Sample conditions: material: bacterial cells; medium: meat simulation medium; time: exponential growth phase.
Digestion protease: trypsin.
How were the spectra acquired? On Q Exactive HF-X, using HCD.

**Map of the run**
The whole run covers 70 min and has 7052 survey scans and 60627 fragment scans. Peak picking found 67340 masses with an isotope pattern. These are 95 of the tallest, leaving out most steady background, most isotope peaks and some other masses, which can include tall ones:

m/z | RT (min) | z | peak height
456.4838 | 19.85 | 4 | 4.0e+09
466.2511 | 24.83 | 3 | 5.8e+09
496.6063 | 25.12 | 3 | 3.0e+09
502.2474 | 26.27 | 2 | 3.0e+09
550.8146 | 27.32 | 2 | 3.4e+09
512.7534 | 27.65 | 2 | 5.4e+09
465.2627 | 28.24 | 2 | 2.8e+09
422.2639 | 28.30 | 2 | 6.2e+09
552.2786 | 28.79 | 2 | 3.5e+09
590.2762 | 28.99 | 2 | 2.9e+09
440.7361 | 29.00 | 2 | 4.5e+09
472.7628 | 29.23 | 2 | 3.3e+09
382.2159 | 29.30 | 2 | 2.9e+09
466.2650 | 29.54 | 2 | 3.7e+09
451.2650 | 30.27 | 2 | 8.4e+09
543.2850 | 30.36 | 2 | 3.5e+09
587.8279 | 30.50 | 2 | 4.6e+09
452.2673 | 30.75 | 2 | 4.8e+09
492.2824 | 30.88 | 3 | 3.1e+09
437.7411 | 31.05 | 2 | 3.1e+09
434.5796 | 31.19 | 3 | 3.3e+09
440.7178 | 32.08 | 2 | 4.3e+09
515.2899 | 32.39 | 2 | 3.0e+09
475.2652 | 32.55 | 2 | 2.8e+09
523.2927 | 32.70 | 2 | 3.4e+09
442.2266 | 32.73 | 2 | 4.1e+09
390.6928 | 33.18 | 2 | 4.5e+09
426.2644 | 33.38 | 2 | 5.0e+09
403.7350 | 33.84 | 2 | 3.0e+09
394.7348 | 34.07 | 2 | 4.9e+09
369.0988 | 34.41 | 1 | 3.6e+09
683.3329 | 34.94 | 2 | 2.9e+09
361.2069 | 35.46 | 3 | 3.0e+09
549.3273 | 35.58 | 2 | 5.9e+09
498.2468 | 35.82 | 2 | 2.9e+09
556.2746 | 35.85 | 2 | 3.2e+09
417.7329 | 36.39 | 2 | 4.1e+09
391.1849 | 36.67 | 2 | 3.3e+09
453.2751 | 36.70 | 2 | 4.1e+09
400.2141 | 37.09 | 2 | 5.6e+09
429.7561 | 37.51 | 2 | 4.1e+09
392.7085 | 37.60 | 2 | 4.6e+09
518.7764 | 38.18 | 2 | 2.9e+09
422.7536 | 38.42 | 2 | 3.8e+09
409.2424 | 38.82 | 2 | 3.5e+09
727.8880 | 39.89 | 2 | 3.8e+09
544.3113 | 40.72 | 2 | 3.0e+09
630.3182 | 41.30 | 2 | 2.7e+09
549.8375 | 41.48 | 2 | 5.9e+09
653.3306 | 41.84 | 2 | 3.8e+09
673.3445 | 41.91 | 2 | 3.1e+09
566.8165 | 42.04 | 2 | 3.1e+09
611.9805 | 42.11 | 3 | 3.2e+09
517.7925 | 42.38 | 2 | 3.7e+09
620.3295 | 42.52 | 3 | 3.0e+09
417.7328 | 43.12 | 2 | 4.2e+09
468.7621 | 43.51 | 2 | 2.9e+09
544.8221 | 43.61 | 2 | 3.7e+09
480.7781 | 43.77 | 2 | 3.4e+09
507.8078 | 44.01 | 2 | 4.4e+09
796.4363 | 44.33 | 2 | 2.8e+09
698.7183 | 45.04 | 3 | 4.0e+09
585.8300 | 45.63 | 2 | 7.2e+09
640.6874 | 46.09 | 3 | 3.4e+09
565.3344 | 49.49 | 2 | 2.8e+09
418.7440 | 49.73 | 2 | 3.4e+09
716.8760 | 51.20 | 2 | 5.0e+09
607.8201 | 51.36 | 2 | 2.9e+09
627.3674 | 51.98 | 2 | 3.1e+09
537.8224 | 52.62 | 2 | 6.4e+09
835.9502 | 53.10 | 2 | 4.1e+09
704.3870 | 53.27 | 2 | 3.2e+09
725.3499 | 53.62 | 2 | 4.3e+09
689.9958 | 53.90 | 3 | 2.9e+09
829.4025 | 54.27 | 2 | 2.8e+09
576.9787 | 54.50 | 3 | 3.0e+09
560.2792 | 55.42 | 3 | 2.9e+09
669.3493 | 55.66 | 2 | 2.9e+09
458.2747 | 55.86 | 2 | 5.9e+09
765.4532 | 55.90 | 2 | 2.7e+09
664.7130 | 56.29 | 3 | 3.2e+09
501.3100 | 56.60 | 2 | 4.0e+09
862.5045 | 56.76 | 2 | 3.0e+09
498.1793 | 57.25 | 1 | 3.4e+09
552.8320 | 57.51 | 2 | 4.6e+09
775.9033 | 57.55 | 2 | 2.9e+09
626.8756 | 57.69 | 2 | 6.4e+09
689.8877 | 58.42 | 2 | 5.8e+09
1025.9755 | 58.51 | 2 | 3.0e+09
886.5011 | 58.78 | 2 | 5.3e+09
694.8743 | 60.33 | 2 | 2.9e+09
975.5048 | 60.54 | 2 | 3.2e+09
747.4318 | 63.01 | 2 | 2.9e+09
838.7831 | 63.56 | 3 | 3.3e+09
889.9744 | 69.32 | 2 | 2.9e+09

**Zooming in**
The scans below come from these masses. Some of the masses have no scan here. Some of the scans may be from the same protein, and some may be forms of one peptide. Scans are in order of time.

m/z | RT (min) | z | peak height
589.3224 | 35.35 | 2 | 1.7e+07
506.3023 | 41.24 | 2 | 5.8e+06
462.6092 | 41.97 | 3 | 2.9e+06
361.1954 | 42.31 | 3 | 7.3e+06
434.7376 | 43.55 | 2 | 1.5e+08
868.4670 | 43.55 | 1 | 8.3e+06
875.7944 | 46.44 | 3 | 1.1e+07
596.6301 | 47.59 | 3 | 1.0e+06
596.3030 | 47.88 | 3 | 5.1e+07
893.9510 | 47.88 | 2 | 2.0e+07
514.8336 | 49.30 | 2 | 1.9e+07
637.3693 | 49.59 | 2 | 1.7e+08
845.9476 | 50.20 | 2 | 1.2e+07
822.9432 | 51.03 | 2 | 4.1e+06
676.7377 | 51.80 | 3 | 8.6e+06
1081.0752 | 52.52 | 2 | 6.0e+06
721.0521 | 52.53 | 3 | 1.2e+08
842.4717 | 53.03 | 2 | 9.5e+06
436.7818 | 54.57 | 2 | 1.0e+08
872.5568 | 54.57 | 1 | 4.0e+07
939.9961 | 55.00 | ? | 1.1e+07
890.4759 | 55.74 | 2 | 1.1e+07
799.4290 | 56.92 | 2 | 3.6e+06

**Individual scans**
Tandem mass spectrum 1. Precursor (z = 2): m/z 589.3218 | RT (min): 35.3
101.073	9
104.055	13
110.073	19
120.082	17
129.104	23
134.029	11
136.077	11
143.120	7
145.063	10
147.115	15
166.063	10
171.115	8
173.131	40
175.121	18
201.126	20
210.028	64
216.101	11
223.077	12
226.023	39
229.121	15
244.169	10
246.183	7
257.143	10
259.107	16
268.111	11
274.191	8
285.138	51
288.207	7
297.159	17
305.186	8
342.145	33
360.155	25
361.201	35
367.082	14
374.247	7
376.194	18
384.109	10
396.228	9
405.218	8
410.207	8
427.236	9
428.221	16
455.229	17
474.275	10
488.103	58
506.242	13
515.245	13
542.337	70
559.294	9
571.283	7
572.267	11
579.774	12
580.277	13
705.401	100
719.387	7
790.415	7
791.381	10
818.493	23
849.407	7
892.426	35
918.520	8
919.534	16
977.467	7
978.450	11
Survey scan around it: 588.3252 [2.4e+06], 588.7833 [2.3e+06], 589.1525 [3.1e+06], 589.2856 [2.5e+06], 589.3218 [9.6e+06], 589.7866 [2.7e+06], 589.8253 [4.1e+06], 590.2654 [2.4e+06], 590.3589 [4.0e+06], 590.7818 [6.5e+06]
Peak assignments:
mz,ion
705.401,y6
542.337,y5
342.145,b4-H2O
360.155,b4
129.104,y1-H2O
818.493,y7
297.159,int(PAQ)
455.229,b5-H2O
919.534,y8
259.107,b3
147.115,y1
136.077,Y immonium
145.063,b2
396.228,int(PAQV)
101.073,Q immonium
246.183,y2
374.247,y3
Peptide call: SGNTIYPAQVK (0.70); or SGNTLYPAQVK (0.30)
Source protein: Bifunctional metallophosphatase/5'-nucleotidase (KII88_00595, A0AB35FWY4)

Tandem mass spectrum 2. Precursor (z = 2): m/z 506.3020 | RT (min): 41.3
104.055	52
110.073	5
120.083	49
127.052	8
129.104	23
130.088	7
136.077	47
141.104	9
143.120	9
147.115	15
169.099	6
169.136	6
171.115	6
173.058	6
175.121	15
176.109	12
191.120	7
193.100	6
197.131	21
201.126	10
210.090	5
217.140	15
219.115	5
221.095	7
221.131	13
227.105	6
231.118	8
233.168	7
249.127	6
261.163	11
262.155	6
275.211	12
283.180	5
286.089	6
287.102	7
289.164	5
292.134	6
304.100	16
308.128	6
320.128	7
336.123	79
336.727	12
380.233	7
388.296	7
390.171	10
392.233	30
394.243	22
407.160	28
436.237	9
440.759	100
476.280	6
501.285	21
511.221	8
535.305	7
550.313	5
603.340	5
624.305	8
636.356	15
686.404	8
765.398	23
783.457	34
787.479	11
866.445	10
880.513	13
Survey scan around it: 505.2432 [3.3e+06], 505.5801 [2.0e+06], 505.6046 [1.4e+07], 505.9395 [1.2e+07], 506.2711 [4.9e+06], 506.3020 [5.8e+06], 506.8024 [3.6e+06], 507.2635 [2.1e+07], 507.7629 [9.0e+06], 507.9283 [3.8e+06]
Peak assignments:
mz,ion
120.083,F immonium
129.104,y1-H2O
147.115,y1
275.211,y2
624.305,b5
511.221,b4
130.088,y1-NH3
388.296,y3
Peptide call: FSEFLLKK (0.60)
Source protein: Putative AgrB-like protein (CKN69_12940, A0A5F0MDH3, Carnobacterium divergens), if the peptide is right
Further peaks fit a co-eluting peptide: FTETVFNR [z=2] - y1 175.121, b2 249.127, y2 289.164, y3 436.237, y4 535.305, y5 636.356, y6 765.398, y7 866.445

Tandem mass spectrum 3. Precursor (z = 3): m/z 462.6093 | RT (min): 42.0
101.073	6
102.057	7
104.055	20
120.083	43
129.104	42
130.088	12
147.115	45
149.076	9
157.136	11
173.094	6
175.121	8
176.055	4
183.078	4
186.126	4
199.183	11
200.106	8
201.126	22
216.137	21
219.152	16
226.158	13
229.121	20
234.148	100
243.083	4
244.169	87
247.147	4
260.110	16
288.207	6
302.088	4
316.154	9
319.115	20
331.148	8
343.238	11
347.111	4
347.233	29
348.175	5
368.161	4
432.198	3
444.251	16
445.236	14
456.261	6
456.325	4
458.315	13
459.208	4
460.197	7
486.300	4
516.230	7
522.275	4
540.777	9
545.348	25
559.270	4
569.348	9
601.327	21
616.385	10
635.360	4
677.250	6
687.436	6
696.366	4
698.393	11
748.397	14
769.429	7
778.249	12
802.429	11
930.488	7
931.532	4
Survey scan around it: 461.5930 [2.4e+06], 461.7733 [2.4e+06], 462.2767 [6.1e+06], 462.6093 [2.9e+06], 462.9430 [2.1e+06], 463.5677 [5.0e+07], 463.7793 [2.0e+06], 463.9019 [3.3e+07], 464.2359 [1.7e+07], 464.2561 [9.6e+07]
Peak assignments:
mz,ion
545.348,y5
458.315,y4
698.393,b7
616.385,y6
569.348,b6
175.121,y1
102.057,E immonium
769.429,b8
456.261,b5
101.073,Q immonium
288.207,y2
Peptide call: KAQAGLEAASGLIR as its M+1 isotope (0.90)
Source protein: Ribosome-binding factor A (rbfA, A0AB35FXD5)

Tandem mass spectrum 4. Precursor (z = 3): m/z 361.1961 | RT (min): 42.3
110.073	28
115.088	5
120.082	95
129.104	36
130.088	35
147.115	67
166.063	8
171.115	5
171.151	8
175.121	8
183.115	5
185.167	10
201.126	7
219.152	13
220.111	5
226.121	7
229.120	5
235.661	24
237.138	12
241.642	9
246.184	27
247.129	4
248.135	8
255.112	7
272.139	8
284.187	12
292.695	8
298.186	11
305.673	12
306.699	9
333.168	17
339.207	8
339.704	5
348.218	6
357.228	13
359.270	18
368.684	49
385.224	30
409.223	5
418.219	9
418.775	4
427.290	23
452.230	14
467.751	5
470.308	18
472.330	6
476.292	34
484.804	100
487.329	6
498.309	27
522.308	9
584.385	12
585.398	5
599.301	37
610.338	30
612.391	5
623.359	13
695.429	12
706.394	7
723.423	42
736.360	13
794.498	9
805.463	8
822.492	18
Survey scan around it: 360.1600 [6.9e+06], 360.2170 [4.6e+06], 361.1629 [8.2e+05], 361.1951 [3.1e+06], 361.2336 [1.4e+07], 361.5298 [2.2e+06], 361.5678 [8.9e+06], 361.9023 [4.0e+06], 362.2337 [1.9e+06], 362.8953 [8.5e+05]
Peak assignments:
mz,ion
120.082,F immonium
368.684,y5^2+
599.301,y4
110.073,H immonium
452.230,y3
219.152,a2
736.360,y5
418.219,y6^2+
272.139,y2-NH3
175.121,y1
467.751,y7^2+
Peptide call: FVVHFYNR (0.99)
Source protein: Phosphoesterase (KII88_03385, A0AB35FY90)
Further peaks fit a co-eluting peptide: LDRLPQLVK [z=3] - y1 147.115, b2 229.120, y2 246.184, y3 359.270, b3 385.224, y4 487.329, b4 498.309, y5 584.385, b6 723.423

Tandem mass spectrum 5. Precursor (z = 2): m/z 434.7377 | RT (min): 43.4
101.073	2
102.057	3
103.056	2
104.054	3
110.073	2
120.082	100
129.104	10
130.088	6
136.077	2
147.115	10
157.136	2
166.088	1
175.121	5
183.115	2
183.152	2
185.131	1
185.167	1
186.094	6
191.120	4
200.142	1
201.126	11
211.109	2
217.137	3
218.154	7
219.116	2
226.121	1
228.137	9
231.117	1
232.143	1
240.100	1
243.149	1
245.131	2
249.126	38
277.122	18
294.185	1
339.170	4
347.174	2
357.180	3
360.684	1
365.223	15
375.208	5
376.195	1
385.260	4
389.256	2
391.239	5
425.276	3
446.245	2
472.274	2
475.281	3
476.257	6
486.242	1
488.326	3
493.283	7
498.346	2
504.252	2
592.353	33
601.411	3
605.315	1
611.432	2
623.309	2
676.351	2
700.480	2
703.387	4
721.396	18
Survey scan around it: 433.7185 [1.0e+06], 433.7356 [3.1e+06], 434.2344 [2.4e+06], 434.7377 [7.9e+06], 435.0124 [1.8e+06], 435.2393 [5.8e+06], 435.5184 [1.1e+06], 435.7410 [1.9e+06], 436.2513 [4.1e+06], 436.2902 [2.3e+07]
Peak assignments:
mz,ion
120.082,F immonium
249.126,a2
592.353,y5
277.122,b2
721.396,y6
365.223,y3
201.126,y2-NH3
147.115,y1
129.104,y1-H2O
228.137,int(VQ)
493.283,y4
218.154,y2
476.257,y4-NH3
130.088,y1-NH3
375.208,int(VQF)
703.387,y6-H2O
191.120,int(FA-CO)
339.170,int(EVQ-H2O)
357.180,int(EVQ)
102.057,E immonium
504.252,b4
446.245,int(VQFA)
219.116,int(FA)
347.174,int(QFA)
101.073,Q immonium
200.142,y2-H2O
486.242,b4-H2O
376.195,b3
Peptide call: FEVQFAK (0.99)
Source protein: Flavodoxin domain-containing protein (KII88_03655, A0AB35FYI0)

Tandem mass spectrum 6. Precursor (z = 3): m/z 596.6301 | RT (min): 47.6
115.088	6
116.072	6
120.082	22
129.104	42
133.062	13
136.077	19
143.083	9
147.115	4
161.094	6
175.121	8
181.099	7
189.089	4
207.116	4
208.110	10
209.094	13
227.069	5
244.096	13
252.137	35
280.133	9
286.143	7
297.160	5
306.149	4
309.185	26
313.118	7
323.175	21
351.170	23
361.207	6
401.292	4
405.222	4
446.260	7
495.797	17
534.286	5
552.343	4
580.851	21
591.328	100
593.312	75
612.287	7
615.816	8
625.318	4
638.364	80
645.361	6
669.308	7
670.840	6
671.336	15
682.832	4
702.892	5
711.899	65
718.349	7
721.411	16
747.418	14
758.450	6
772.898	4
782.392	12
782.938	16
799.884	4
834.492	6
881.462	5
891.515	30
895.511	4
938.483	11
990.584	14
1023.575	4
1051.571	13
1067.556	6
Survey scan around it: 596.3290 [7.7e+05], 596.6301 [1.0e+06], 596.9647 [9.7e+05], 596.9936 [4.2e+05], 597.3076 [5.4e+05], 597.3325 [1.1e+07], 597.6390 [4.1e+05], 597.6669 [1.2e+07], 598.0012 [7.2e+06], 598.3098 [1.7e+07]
Peak assignments:
mz,ion
136.077,Y immonium
671.336,y11-NH3^2+
244.096,b2
175.121,y1
615.816,y10^2+
313.118,b3-H2O
758.450,y6
670.840,y11-H2O^2+
1067.556,y9
645.361,y5
227.069,b2-NH3
534.286,y9^2+
401.292,y3
772.898,y13^2+
895.511,y7
Peptide call: DQSVQYGN(deam)HIEDLIR (0.85)
Source protein: Ribosome-binding factor A (rbfA, A0AB35FXD5)

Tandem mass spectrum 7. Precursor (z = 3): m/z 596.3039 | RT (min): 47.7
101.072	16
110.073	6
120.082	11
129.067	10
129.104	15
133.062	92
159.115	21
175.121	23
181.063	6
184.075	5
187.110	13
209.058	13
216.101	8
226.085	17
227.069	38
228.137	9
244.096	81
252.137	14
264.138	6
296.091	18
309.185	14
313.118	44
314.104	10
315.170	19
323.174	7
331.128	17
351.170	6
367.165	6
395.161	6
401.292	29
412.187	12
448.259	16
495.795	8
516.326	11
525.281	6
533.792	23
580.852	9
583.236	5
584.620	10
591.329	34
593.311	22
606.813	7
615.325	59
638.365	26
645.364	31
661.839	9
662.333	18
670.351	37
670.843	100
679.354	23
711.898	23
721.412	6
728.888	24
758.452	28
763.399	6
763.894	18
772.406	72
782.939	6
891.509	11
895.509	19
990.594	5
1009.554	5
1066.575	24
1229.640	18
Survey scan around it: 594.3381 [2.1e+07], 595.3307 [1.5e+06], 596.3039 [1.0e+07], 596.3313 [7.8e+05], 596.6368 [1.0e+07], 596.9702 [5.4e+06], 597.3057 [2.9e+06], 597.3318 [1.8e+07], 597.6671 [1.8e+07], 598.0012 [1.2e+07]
Compared with scan 6, the neutral mass is about 0.98 Da lighter. Shared peaks include that scan's b2, y1, y3, y5, y6 and y7. Moved by the same mass, divided by the ion's charge: scan 6's y9 to 1066.575, y9^2+ to 533.792, y10^2+ to 615.325, y13^2+ to 772.406.
Peak assignments:
mz,ion
670.843,y11-NH3^2+
244.096,b2
772.406,y13^2+
615.325,y10^2+
313.118,b3-H2O
227.069,b2-NH3
670.351,y11-H2O^2+
645.364,y5
401.292,y3
758.452,y6
728.888,y12^2+
1066.575,y9
679.354,y11^2+
533.792,y9^2+
175.121,y1
159.115,int(SV-CO)
315.170,int(QSV)
895.509,y7
763.894,y13-NH3^2+
1229.640,y10
331.128,b3
226.085,b2-H2O
101.072,Q immonium
448.259,y7^2+
187.110,int(SV)
412.187,b4-H2O
314.104,b3-NH3
228.137,int(VQ)
216.101,a2
606.813,y10-NH3^2+
763.399,y13-H2O^2+
110.073,H immonium
525.281,y9-NH3^2+
1009.554,y8
Peptide call: DQSVQYGNHIEDLIR (0.99)
Source protein: Ribosome-binding factor A (rbfA, A0AB35FXD5)

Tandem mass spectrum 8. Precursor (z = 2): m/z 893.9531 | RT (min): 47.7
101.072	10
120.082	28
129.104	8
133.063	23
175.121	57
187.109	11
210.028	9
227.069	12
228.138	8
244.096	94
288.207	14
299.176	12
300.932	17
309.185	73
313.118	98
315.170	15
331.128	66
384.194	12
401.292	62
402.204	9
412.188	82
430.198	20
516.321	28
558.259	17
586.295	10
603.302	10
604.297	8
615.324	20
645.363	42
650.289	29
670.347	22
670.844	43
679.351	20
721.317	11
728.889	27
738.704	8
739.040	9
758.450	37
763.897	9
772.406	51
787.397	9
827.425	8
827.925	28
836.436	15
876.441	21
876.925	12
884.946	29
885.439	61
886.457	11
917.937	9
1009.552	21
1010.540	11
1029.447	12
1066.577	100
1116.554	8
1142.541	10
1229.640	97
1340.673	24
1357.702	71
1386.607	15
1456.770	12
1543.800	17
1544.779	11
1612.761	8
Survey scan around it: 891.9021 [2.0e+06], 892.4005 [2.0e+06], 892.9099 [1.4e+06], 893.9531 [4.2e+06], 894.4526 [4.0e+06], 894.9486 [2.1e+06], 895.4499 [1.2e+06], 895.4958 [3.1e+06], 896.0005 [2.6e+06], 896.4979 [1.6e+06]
Same neutral mass as scan 7, in a different charge state and at about the same time. Shared peaks include that scan's y6, y8, y9, y10, y10^2+, y11^2+, y12^2+ and y13^2+.
Peak assignments:
mz,ion
1066.577,y9
313.118,b3-H2O
1229.640,y10
244.096,b2
412.188,b4-H2O
1357.702,y11
331.128,b3
401.292,y3
885.439,precursor-NH3^2+
175.121,y1
772.406,y13^2+
670.844,y11-NH3^2+
645.363,y5
758.450,y6
884.946,precursor-H2O^2+
827.925,y14-NH3^2+
516.321,y4
728.889,y12^2+
1340.673,y11-NH3
670.347,y11-H2O^2+
1009.552,y8
615.324,y10^2+
430.198,b4
679.351,y11^2+
558.259,b5
1543.800,y13
836.436,y14^2+
315.170,int(QSV)
1386.607,b12
288.207,y2
227.069,b2-NH3
1029.447,b9
1456.770,y12
721.317,b6
187.109,int(SV)
101.072,Q immonium
1142.541,b10
763.897,y13-NH3^2+
402.204,a4
827.425,y14-H2O^2+
228.138,int(VQ)
Peptide call: DQSVQYGNHIEDLIR (0.99)
Source protein: Ribosome-binding factor A (rbfA, A0AB35FXD5)

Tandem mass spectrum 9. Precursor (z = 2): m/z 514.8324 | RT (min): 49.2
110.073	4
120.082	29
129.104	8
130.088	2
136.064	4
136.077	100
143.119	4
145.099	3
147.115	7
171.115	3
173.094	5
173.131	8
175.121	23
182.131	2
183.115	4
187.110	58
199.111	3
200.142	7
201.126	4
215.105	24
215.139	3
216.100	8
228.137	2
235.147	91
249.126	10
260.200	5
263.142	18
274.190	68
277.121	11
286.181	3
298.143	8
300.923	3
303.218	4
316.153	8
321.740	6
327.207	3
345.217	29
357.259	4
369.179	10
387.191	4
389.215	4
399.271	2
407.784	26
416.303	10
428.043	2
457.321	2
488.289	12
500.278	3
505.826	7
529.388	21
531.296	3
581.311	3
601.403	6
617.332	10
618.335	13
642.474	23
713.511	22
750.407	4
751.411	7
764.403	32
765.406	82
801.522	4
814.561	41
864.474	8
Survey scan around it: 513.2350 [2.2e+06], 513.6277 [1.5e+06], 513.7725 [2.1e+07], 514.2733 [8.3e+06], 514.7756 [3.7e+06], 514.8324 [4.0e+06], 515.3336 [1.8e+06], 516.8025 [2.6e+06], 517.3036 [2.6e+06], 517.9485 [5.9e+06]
Peak assignments:
mz,ion
187.110,a2
814.561,y7
407.784,y7^2+
215.105,b2
642.474,y5
175.121,y1
713.511,y6
529.388,y4
416.303,y3
369.179,b4-H2O
316.153,b3
298.143,b3-H2O
505.826,precursor-H2O^2+
321.740,y5^2+
357.259,y6^2+
387.191,b4
303.218,y2
500.278,b5
286.181,int(TAL)
457.321,y8^2+
Peptide call: DVTALLLKR (0.99)
Source protein: Ribosome-binding factor A (rbfA, A0AB35FXD5)

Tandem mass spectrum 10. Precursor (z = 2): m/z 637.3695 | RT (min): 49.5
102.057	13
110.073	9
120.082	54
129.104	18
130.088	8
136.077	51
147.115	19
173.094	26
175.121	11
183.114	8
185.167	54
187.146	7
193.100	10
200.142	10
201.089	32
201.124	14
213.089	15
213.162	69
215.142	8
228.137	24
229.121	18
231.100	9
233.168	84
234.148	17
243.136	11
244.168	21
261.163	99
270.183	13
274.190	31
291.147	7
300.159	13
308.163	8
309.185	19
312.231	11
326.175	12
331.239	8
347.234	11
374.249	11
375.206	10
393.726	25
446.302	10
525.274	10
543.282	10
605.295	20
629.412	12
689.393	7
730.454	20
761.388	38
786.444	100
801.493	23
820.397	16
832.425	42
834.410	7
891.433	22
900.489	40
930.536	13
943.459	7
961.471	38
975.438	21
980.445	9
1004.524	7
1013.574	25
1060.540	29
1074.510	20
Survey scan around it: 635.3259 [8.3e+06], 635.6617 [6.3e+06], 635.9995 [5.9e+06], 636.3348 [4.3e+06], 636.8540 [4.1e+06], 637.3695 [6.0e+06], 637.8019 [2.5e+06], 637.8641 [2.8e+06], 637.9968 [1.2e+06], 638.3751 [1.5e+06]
Peak assignments:
mz,ion
786.444,y8
261.163,b2
233.168,a2
120.082,F immonium
900.489,y9
393.726,y8^2+
1013.574,y10
244.168,y2
147.115,y1
129.104,y1-H2O
374.249,b3
543.282,int(PGSTSL)
375.206,int(FIN)
130.088,y1-NH3
689.393,y7
Peptide call: LFINPGSTSLPK (0.99)
Source protein: Phosphoesterase (KII88_03385, A0AB35FY90)
Further peaks fit a co-eluting peptide: VLVEAGVSEDVR [z=2] - y1 175.121, b2 213.162, y2 274.190, b3 312.231, y5 605.295, y7 761.388, y8 832.425, y9 961.471, y10 1060.540

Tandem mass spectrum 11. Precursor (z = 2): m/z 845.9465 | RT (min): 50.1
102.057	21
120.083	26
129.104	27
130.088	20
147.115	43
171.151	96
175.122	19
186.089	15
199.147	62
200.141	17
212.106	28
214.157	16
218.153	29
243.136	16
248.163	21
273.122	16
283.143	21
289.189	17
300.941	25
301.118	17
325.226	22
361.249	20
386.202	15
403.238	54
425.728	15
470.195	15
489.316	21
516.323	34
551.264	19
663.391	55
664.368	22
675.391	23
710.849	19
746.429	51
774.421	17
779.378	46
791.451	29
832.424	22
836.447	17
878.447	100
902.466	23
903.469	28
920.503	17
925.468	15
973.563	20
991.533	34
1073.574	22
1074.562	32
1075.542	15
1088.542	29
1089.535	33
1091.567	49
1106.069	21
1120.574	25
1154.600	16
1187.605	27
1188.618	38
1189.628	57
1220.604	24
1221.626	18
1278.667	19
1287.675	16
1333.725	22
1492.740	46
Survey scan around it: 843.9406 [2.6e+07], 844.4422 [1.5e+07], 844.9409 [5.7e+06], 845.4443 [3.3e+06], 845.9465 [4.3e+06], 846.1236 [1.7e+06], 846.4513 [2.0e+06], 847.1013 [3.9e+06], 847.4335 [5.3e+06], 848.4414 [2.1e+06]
Peak assignments:
mz,ion
171.151,a2
199.147,b2
1189.628,y10
746.429,y6
1492.740,y13
147.115,y1
129.104,y1-H2O
675.391,y5
102.057,E immonium
248.163,y2
361.249,y3
973.563,y8
130.088,y1-NH3
Peptide call: VVSDTSENIAWQLTK (0.99)
Source protein: Bifunctional metallophosphatase/5'-nucleotidase (KII88_00595, A0AB35FWY4)

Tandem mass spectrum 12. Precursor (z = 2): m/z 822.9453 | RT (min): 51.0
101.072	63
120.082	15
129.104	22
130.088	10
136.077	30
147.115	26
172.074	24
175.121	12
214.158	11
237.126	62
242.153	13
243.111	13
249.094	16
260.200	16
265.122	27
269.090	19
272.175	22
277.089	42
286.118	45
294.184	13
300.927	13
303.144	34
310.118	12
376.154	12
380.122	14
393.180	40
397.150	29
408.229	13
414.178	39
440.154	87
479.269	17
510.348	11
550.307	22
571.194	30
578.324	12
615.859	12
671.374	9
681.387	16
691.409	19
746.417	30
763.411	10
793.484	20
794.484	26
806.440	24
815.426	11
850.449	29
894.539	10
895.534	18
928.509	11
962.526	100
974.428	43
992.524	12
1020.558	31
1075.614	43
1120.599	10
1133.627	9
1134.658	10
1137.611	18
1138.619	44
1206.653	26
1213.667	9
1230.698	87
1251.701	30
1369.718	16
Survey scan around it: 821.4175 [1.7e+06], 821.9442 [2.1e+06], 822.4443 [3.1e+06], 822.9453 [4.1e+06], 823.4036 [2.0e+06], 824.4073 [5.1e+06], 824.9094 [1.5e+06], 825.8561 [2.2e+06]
Peak assignments:
mz,ion
1230.698,y12
101.072,Q immonium
286.118,b3
414.178,b4
1020.558,y10
397.150,b4-NH3
850.449,y8
147.115,y1
172.074,b2
550.307,y5
129.104,y1-H2O
269.090,b3-NH3
479.269,y4
120.082,F immonium
242.153,int(VAA)
408.229,y3
294.184,y2
615.859,y12^2+
130.088,y1-NH3
763.411,y7
1213.667,y12-NH3
671.374,y13-NH3^2+
Peptide call: NGNQPLGLSNVAANFK as its M+1 isotope (0.99)
Source protein: Bifunctional metallophosphatase/5'-nucleotidase (KII88_00595, A0AB35FWY4)

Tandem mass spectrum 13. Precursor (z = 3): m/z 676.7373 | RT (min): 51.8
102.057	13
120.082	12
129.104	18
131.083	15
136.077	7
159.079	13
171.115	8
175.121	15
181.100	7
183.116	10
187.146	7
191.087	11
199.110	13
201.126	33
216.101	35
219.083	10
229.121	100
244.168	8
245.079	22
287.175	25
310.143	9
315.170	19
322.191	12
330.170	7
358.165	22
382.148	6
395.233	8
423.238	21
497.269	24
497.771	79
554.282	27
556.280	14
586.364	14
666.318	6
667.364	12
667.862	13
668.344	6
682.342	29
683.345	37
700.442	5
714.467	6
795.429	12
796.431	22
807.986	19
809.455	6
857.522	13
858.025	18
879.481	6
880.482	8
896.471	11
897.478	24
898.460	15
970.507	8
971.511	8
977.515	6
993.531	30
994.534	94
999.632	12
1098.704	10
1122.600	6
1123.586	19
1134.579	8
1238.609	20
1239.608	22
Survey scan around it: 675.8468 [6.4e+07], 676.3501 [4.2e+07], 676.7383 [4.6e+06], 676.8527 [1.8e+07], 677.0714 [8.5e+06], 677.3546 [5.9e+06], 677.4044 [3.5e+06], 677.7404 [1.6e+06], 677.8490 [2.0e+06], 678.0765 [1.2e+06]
Peak assignments:
mz,ion
216.101,b3
287.175,a4
315.170,b4
807.986,y15^2+
858.025,y16^2+ iso1
129.104,y1-H2O
131.083,a2
586.364,y5
159.079,b2
857.522,y16^2+
999.632,y9
1098.704,y10
714.467,y6
700.442,y13^2+
Peptide call: SAGVVSQTSIVTALKPLQTK (0.90)
Source protein: Bifunctional metallophosphatase/5'-nucleotidase (KII88_00595, A0AB35FWY4)

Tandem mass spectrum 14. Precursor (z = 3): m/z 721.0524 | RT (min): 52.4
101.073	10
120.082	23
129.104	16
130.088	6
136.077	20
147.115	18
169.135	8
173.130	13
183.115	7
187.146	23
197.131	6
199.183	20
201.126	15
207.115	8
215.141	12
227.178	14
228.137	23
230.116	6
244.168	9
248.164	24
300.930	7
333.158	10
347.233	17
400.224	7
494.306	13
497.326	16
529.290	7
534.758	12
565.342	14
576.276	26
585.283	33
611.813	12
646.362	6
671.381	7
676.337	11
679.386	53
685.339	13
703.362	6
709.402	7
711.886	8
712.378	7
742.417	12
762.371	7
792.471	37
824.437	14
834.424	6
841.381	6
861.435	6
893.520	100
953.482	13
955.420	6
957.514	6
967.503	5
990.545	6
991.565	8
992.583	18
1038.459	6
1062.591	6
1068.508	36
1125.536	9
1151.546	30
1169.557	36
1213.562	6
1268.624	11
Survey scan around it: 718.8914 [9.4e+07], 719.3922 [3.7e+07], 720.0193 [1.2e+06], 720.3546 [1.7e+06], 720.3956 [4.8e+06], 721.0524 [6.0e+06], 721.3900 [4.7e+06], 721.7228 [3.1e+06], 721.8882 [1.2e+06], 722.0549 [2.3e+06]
Peak assignments:
mz,ion
893.520,y8
679.386,y6
792.471,y7
1169.557,b10
1068.508,b9
585.283,b10^2+
1151.546,b10-H2O
576.276,b10-H2O^2+
248.164,y2
187.146,int(TL-CO)
120.082,F immonium
228.137,b2
992.583,y9
147.115,y1
347.233,y3
129.104,y1-H2O
497.326,b4
201.126,int(TV)
565.342,y5
824.437,b7
953.482,b8
494.306,y4
173.130,int(TV-CO)
685.339,b12^2+
534.758,b9^2+
215.141,int(TL)
676.337,b12-H2O^2+
1268.624,b11
333.158,int(NAF)
709.402,b6
183.115,int(TV-H2O)
400.224,int(TLNA)
834.424,b15^2+
197.131,int(TL-H2O)
130.088,y1-NH3
967.503,y17^2+
Peptide call: INLRPDDEDTVTLNAFVTK (0.99)
Source protein: Flavodoxin domain-containing protein (KII88_03655, A0AB35FYI0)

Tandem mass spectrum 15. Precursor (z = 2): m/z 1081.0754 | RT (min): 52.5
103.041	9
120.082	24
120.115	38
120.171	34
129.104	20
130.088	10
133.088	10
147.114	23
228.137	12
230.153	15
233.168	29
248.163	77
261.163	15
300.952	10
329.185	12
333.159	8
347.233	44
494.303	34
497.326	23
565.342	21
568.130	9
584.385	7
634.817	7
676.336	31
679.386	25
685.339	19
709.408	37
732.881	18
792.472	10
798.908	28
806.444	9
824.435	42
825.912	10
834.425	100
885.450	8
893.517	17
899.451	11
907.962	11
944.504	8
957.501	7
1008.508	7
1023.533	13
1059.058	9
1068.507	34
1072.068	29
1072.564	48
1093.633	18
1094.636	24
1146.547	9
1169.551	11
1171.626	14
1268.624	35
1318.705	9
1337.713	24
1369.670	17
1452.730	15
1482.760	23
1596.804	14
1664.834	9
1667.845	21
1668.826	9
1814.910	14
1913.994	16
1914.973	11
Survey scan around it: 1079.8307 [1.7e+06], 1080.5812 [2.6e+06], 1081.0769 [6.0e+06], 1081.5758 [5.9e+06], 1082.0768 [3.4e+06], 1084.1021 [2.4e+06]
The same neutral mass as scan 14, in a different charge state and at about the same time. Shared peaks include that scan's y1, y2, y3, y4, y5, y6, y7 and y8.
Peak assignments:
mz,ion
834.425,b15^2+
248.163,y2
1072.564,precursor-NH3^2+
347.233,y3
824.435,b7
709.408,b6
1268.624,b11
1068.507,b9
494.303,y4
676.336,b12-H2O^2+
1072.068,precursor-H2O^2+
798.908,b14^2+
679.386,y6
1094.636,y10 iso1
120.082,F immonium
1337.713,y12
147.114,y1
497.326,b4
1482.760,b13
565.342,y5
1667.845,b15
129.104,y1-H2O
685.339,b12^2+
1093.633,y10
732.881,b13-H2O^2+
1369.670,b12
893.517,y8
1913.994,b17
1452.730,y13
230.153,y2-H2O
1814.910,b16
1596.804,b14
329.185,int(TLN)
228.137,b2
907.962,b16^2+
1169.551,b10
899.451,b16-NH3^2+
825.912,b15-NH3^2+
792.472,y7
130.088,y1-NH3
1664.834,y15
333.159,int(NAF)
957.501,b17^2+
634.817,b11^2+
Peptide call: INLRPDDEDTVTLNAFVTK (0.99)
Source protein: Flavodoxin domain-containing protein (KII88_03655, A0AB35FYI0)

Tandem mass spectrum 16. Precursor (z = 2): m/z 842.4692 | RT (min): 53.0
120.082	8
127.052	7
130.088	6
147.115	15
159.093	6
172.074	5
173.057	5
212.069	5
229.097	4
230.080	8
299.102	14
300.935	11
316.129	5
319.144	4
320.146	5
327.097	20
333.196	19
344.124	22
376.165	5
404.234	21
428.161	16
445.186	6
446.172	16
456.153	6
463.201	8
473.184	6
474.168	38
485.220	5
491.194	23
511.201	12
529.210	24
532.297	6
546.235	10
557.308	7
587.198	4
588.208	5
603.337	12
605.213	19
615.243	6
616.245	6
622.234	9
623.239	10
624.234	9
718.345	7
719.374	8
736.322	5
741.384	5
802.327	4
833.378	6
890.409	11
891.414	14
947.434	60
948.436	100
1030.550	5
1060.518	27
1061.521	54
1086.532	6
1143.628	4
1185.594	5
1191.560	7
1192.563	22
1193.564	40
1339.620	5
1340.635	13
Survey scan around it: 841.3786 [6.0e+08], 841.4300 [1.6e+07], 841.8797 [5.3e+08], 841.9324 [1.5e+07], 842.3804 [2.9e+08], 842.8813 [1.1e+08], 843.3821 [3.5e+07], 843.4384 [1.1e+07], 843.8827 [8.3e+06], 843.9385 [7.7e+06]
Peak assignments:
mz,ion
147.115,y1
557.308,y5
130.088,y1-NH3
1030.550,y9
1143.628,y10
Peptide call: VINDVLTLQMPNQAK (0.90)
Source protein: Bifunctional metallophosphatase/5'-nucleotidase (KII88_00595, A0AB35FWY4)

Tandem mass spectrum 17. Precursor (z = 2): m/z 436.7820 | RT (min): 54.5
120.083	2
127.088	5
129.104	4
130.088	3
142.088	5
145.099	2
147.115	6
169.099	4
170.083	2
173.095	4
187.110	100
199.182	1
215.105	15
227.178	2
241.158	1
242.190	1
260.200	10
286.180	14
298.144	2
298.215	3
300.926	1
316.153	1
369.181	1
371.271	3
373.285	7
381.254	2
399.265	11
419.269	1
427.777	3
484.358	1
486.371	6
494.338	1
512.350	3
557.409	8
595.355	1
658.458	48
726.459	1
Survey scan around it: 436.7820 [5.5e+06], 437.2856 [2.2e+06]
Against scan 9, this peptide measures about 156.10 Da lighter. Shared peaks include scan 9's b2 and b3. Moved by the same mass: that scan's y2 to 147.115 (y1 here), y3 to 260.200 (y2 here), y4 to 373.285 (y3 here), y5 to 486.371 (y4 here), y6 to 557.409 (y5 here).
Peak assignments:
mz,ion
187.110,a2
658.458,y6
215.105,b2
286.180,int(TAL)
399.265,int(TALL)
260.200,y2
557.409,y5
373.285,y3
147.115,y1
486.371,y4
129.104,y1-H2O
173.095,int(TA)
130.088,y1-NH3
427.777,precursor-H2O^2+
298.215,int(ALL)
227.178,int(LL)
145.099,int(TA-CO)
298.144,b3-H2O
369.181,b4-H2O
316.153,b3
242.190,y2-H2O
595.355,b6-H2O
199.182,int(LL-CO)
Peptide call: DVTALLLK (0.99)
Source protein: Ribosome-binding factor A (rbfA, A0AB35FXD5)

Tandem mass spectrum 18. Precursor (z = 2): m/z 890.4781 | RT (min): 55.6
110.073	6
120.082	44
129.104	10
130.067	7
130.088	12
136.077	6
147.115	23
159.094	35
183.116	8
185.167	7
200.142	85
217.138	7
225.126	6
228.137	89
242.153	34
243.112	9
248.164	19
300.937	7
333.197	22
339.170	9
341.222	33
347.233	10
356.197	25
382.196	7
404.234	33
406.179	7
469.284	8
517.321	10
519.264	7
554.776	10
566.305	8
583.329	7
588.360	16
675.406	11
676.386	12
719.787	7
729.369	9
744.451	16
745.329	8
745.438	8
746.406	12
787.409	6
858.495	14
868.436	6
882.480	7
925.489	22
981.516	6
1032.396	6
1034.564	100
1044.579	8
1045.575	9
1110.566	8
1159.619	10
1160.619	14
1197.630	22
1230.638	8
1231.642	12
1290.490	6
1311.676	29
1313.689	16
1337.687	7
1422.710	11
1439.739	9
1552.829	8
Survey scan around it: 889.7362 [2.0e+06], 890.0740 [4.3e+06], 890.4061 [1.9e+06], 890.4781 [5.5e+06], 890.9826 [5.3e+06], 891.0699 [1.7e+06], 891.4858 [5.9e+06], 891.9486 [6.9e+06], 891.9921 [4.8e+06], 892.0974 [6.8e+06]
Peak assignments:
mz,ion
1034.564,y9
228.137,b2
200.142,a2
120.082,F immonium
242.153,int(LQ)
341.222,b3
1311.676,y11
356.197,int(LQN)
147.115,y1
1197.630,y10
248.164,y2
130.088,y1-NH3
675.406,y6
1422.710,y12-NH3
129.104,y1-H2O
347.233,y3
729.369,b6-NH3
243.112,int(QN)
1439.739,y12
1552.829,y13
566.305,b5-NH3
469.284,b4
583.329,b5
519.264,int(LQNY)
406.179,int(QNY)
136.077,Y immonium
Peptide call: NILQNYPFDNTLVTK (0.99)
Source protein: Bifunctional metallophosphatase/5'-nucleotidase (KII88_00595, A0AB35FWY4)
Further peaks fit a co-eluting peptide: M(ox)IHDTMNGDGSNFADWNGVAIAWK [z=3] - y2 333.197, y3 404.234, y4 517.321, y5 588.360, y7 744.451, y8 858.495, y9 1044.579, y11 1230.638

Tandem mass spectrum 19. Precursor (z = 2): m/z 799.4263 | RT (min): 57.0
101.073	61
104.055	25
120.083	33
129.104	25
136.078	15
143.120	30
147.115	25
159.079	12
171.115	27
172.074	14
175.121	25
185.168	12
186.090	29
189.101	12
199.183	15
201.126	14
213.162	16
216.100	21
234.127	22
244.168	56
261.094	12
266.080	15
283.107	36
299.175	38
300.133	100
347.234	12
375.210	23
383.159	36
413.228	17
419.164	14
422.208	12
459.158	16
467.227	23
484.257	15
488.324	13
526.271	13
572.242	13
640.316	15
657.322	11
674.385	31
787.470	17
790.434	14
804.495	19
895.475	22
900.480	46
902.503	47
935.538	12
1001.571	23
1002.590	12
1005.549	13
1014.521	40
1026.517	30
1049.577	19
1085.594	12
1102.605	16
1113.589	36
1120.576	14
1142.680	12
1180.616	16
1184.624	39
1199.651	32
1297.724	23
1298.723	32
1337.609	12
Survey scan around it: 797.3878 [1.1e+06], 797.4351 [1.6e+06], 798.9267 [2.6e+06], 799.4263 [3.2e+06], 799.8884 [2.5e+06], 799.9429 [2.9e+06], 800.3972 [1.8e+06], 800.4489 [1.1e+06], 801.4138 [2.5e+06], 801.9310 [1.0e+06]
Peak assignments:
mz,ion
300.133,b3
101.073,Q immonium
244.168,y2
900.480,y7
1014.521,y8
1184.624,y10
299.175,int(GQL)
283.107,b3-NH3
1113.589,y9
1298.723,y11 iso1
674.385,y5
104.055,M immonium
129.104,y1-H2O
147.115,y1
467.227,b5-NH3
375.210,y3
1297.724,y11
484.257,b5
172.074,b2
526.271,int(PEWL)
Peptide call: NGQLAVNPEWLMPK as its M+1 isotope (0.99)
Source protein: Bifunctional metallophosphatase/5'-nucleotidase (KII88_00595, A0AB35FWY4)

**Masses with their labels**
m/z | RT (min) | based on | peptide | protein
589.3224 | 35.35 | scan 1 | SGNTIYPAQVK (I or L uncertain) | Bifunctional metallophosphatase/5'-nucleotidase (A0AB35FWY4)
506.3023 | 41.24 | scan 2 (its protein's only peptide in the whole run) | FSEFLLKK (uncertain) | Putative AgrB-like protein (A0A5F0MDH3), if the peptide is right (rests on one peptide)
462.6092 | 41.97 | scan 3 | KAQAGLEAASGLIR as its M+1 isotope | rbfA
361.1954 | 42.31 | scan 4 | FVVHFYNR | Phosphoesterase (A0AB35FY90)
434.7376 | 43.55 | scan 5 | FEVQFAK | Flavodoxin domain-containing protein (A0AB35FYI0)
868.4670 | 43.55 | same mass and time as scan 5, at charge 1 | FEVQFAK | Flavodoxin domain-containing protein (A0AB35FYI0)
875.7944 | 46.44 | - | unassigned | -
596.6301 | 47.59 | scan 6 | DQSVQYGN(deam)HIEDLIR | rbfA
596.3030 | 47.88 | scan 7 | DQSVQYGNHIEDLIR | rbfA
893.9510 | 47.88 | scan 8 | DQSVQYGNHIEDLIR | rbfA
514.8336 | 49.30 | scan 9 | DVTALLLKR | rbfA
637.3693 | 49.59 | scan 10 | LFINPGSTSLPK | Phosphoesterase (A0AB35FY90)
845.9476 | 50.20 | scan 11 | VVSDTSENIAWQLTK | Bifunctional metallophosphatase/5'-nucleotidase (A0AB35FWY4)
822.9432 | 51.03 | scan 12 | NGNQPLGLSNVAANFK as its M+1 isotope | Bifunctional metallophosphatase/5'-nucleotidase (A0AB35FWY4)
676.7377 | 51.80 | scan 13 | SAGVVSQTSIVTALKPLQTK | Bifunctional metallophosphatase/5'-nucleotidase (A0AB35FWY4)
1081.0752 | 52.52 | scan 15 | INLRPDDEDTVTLNAFVTK | Flavodoxin domain-containing protein (A0AB35FYI0)
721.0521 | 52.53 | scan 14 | INLRPDDEDTVTLNAFVTK | Flavodoxin domain-containing protein (A0AB35FYI0)
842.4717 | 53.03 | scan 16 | VINDVLTLQMPNQAK | Bifunctional metallophosphatase/5'-nucleotidase (A0AB35FWY4)
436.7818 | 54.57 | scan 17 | DVTALLLK | rbfA
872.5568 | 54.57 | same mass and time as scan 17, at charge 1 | DVTALLLK | rbfA
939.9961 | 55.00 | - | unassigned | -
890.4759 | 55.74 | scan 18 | NILQNYPFDNTLVTK | Bifunctional metallophosphatase/5'-nucleotidase (A0AB35FWY4)
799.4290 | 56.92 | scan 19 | NGQLAVNPEWLMPK as its M+1 isotope | Bifunctional metallophosphatase/5'-nucleotidase (A0AB35FWY4)

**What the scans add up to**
- Scans 1, 11, 12, 13, 16, 18 and 19: 7 peptides of Bifunctional metallophosphatase/5'-nucleotidase (KII88_00595, A0AB35FWY4). These scans cover residues 24-39, 117-127, 197-211, 231-245, 267-286, 353-367 and 389-402 of its 501 residues.
- Scans 3, 6, 7, 8, 9 and 17: 4 peptides of Ribosome-binding factor A (rbfA, A0AB35FXD5). These scans cover residues 17-25, 64-77 and 97-111 of its 117 residues.
- Scans 4 and 10: 2 peptides of Phosphoesterase (KII88_03385, A0AB35FY90). These scans cover residues 126-137 and 157-164 of its 178 residues.
- Scans 5, 14 and 15: 2 peptides of Flavodoxin domain-containing protein (KII88_03655, A0AB35FYI0). These scans cover residues 105-111 and 123-141 of its 148 residues.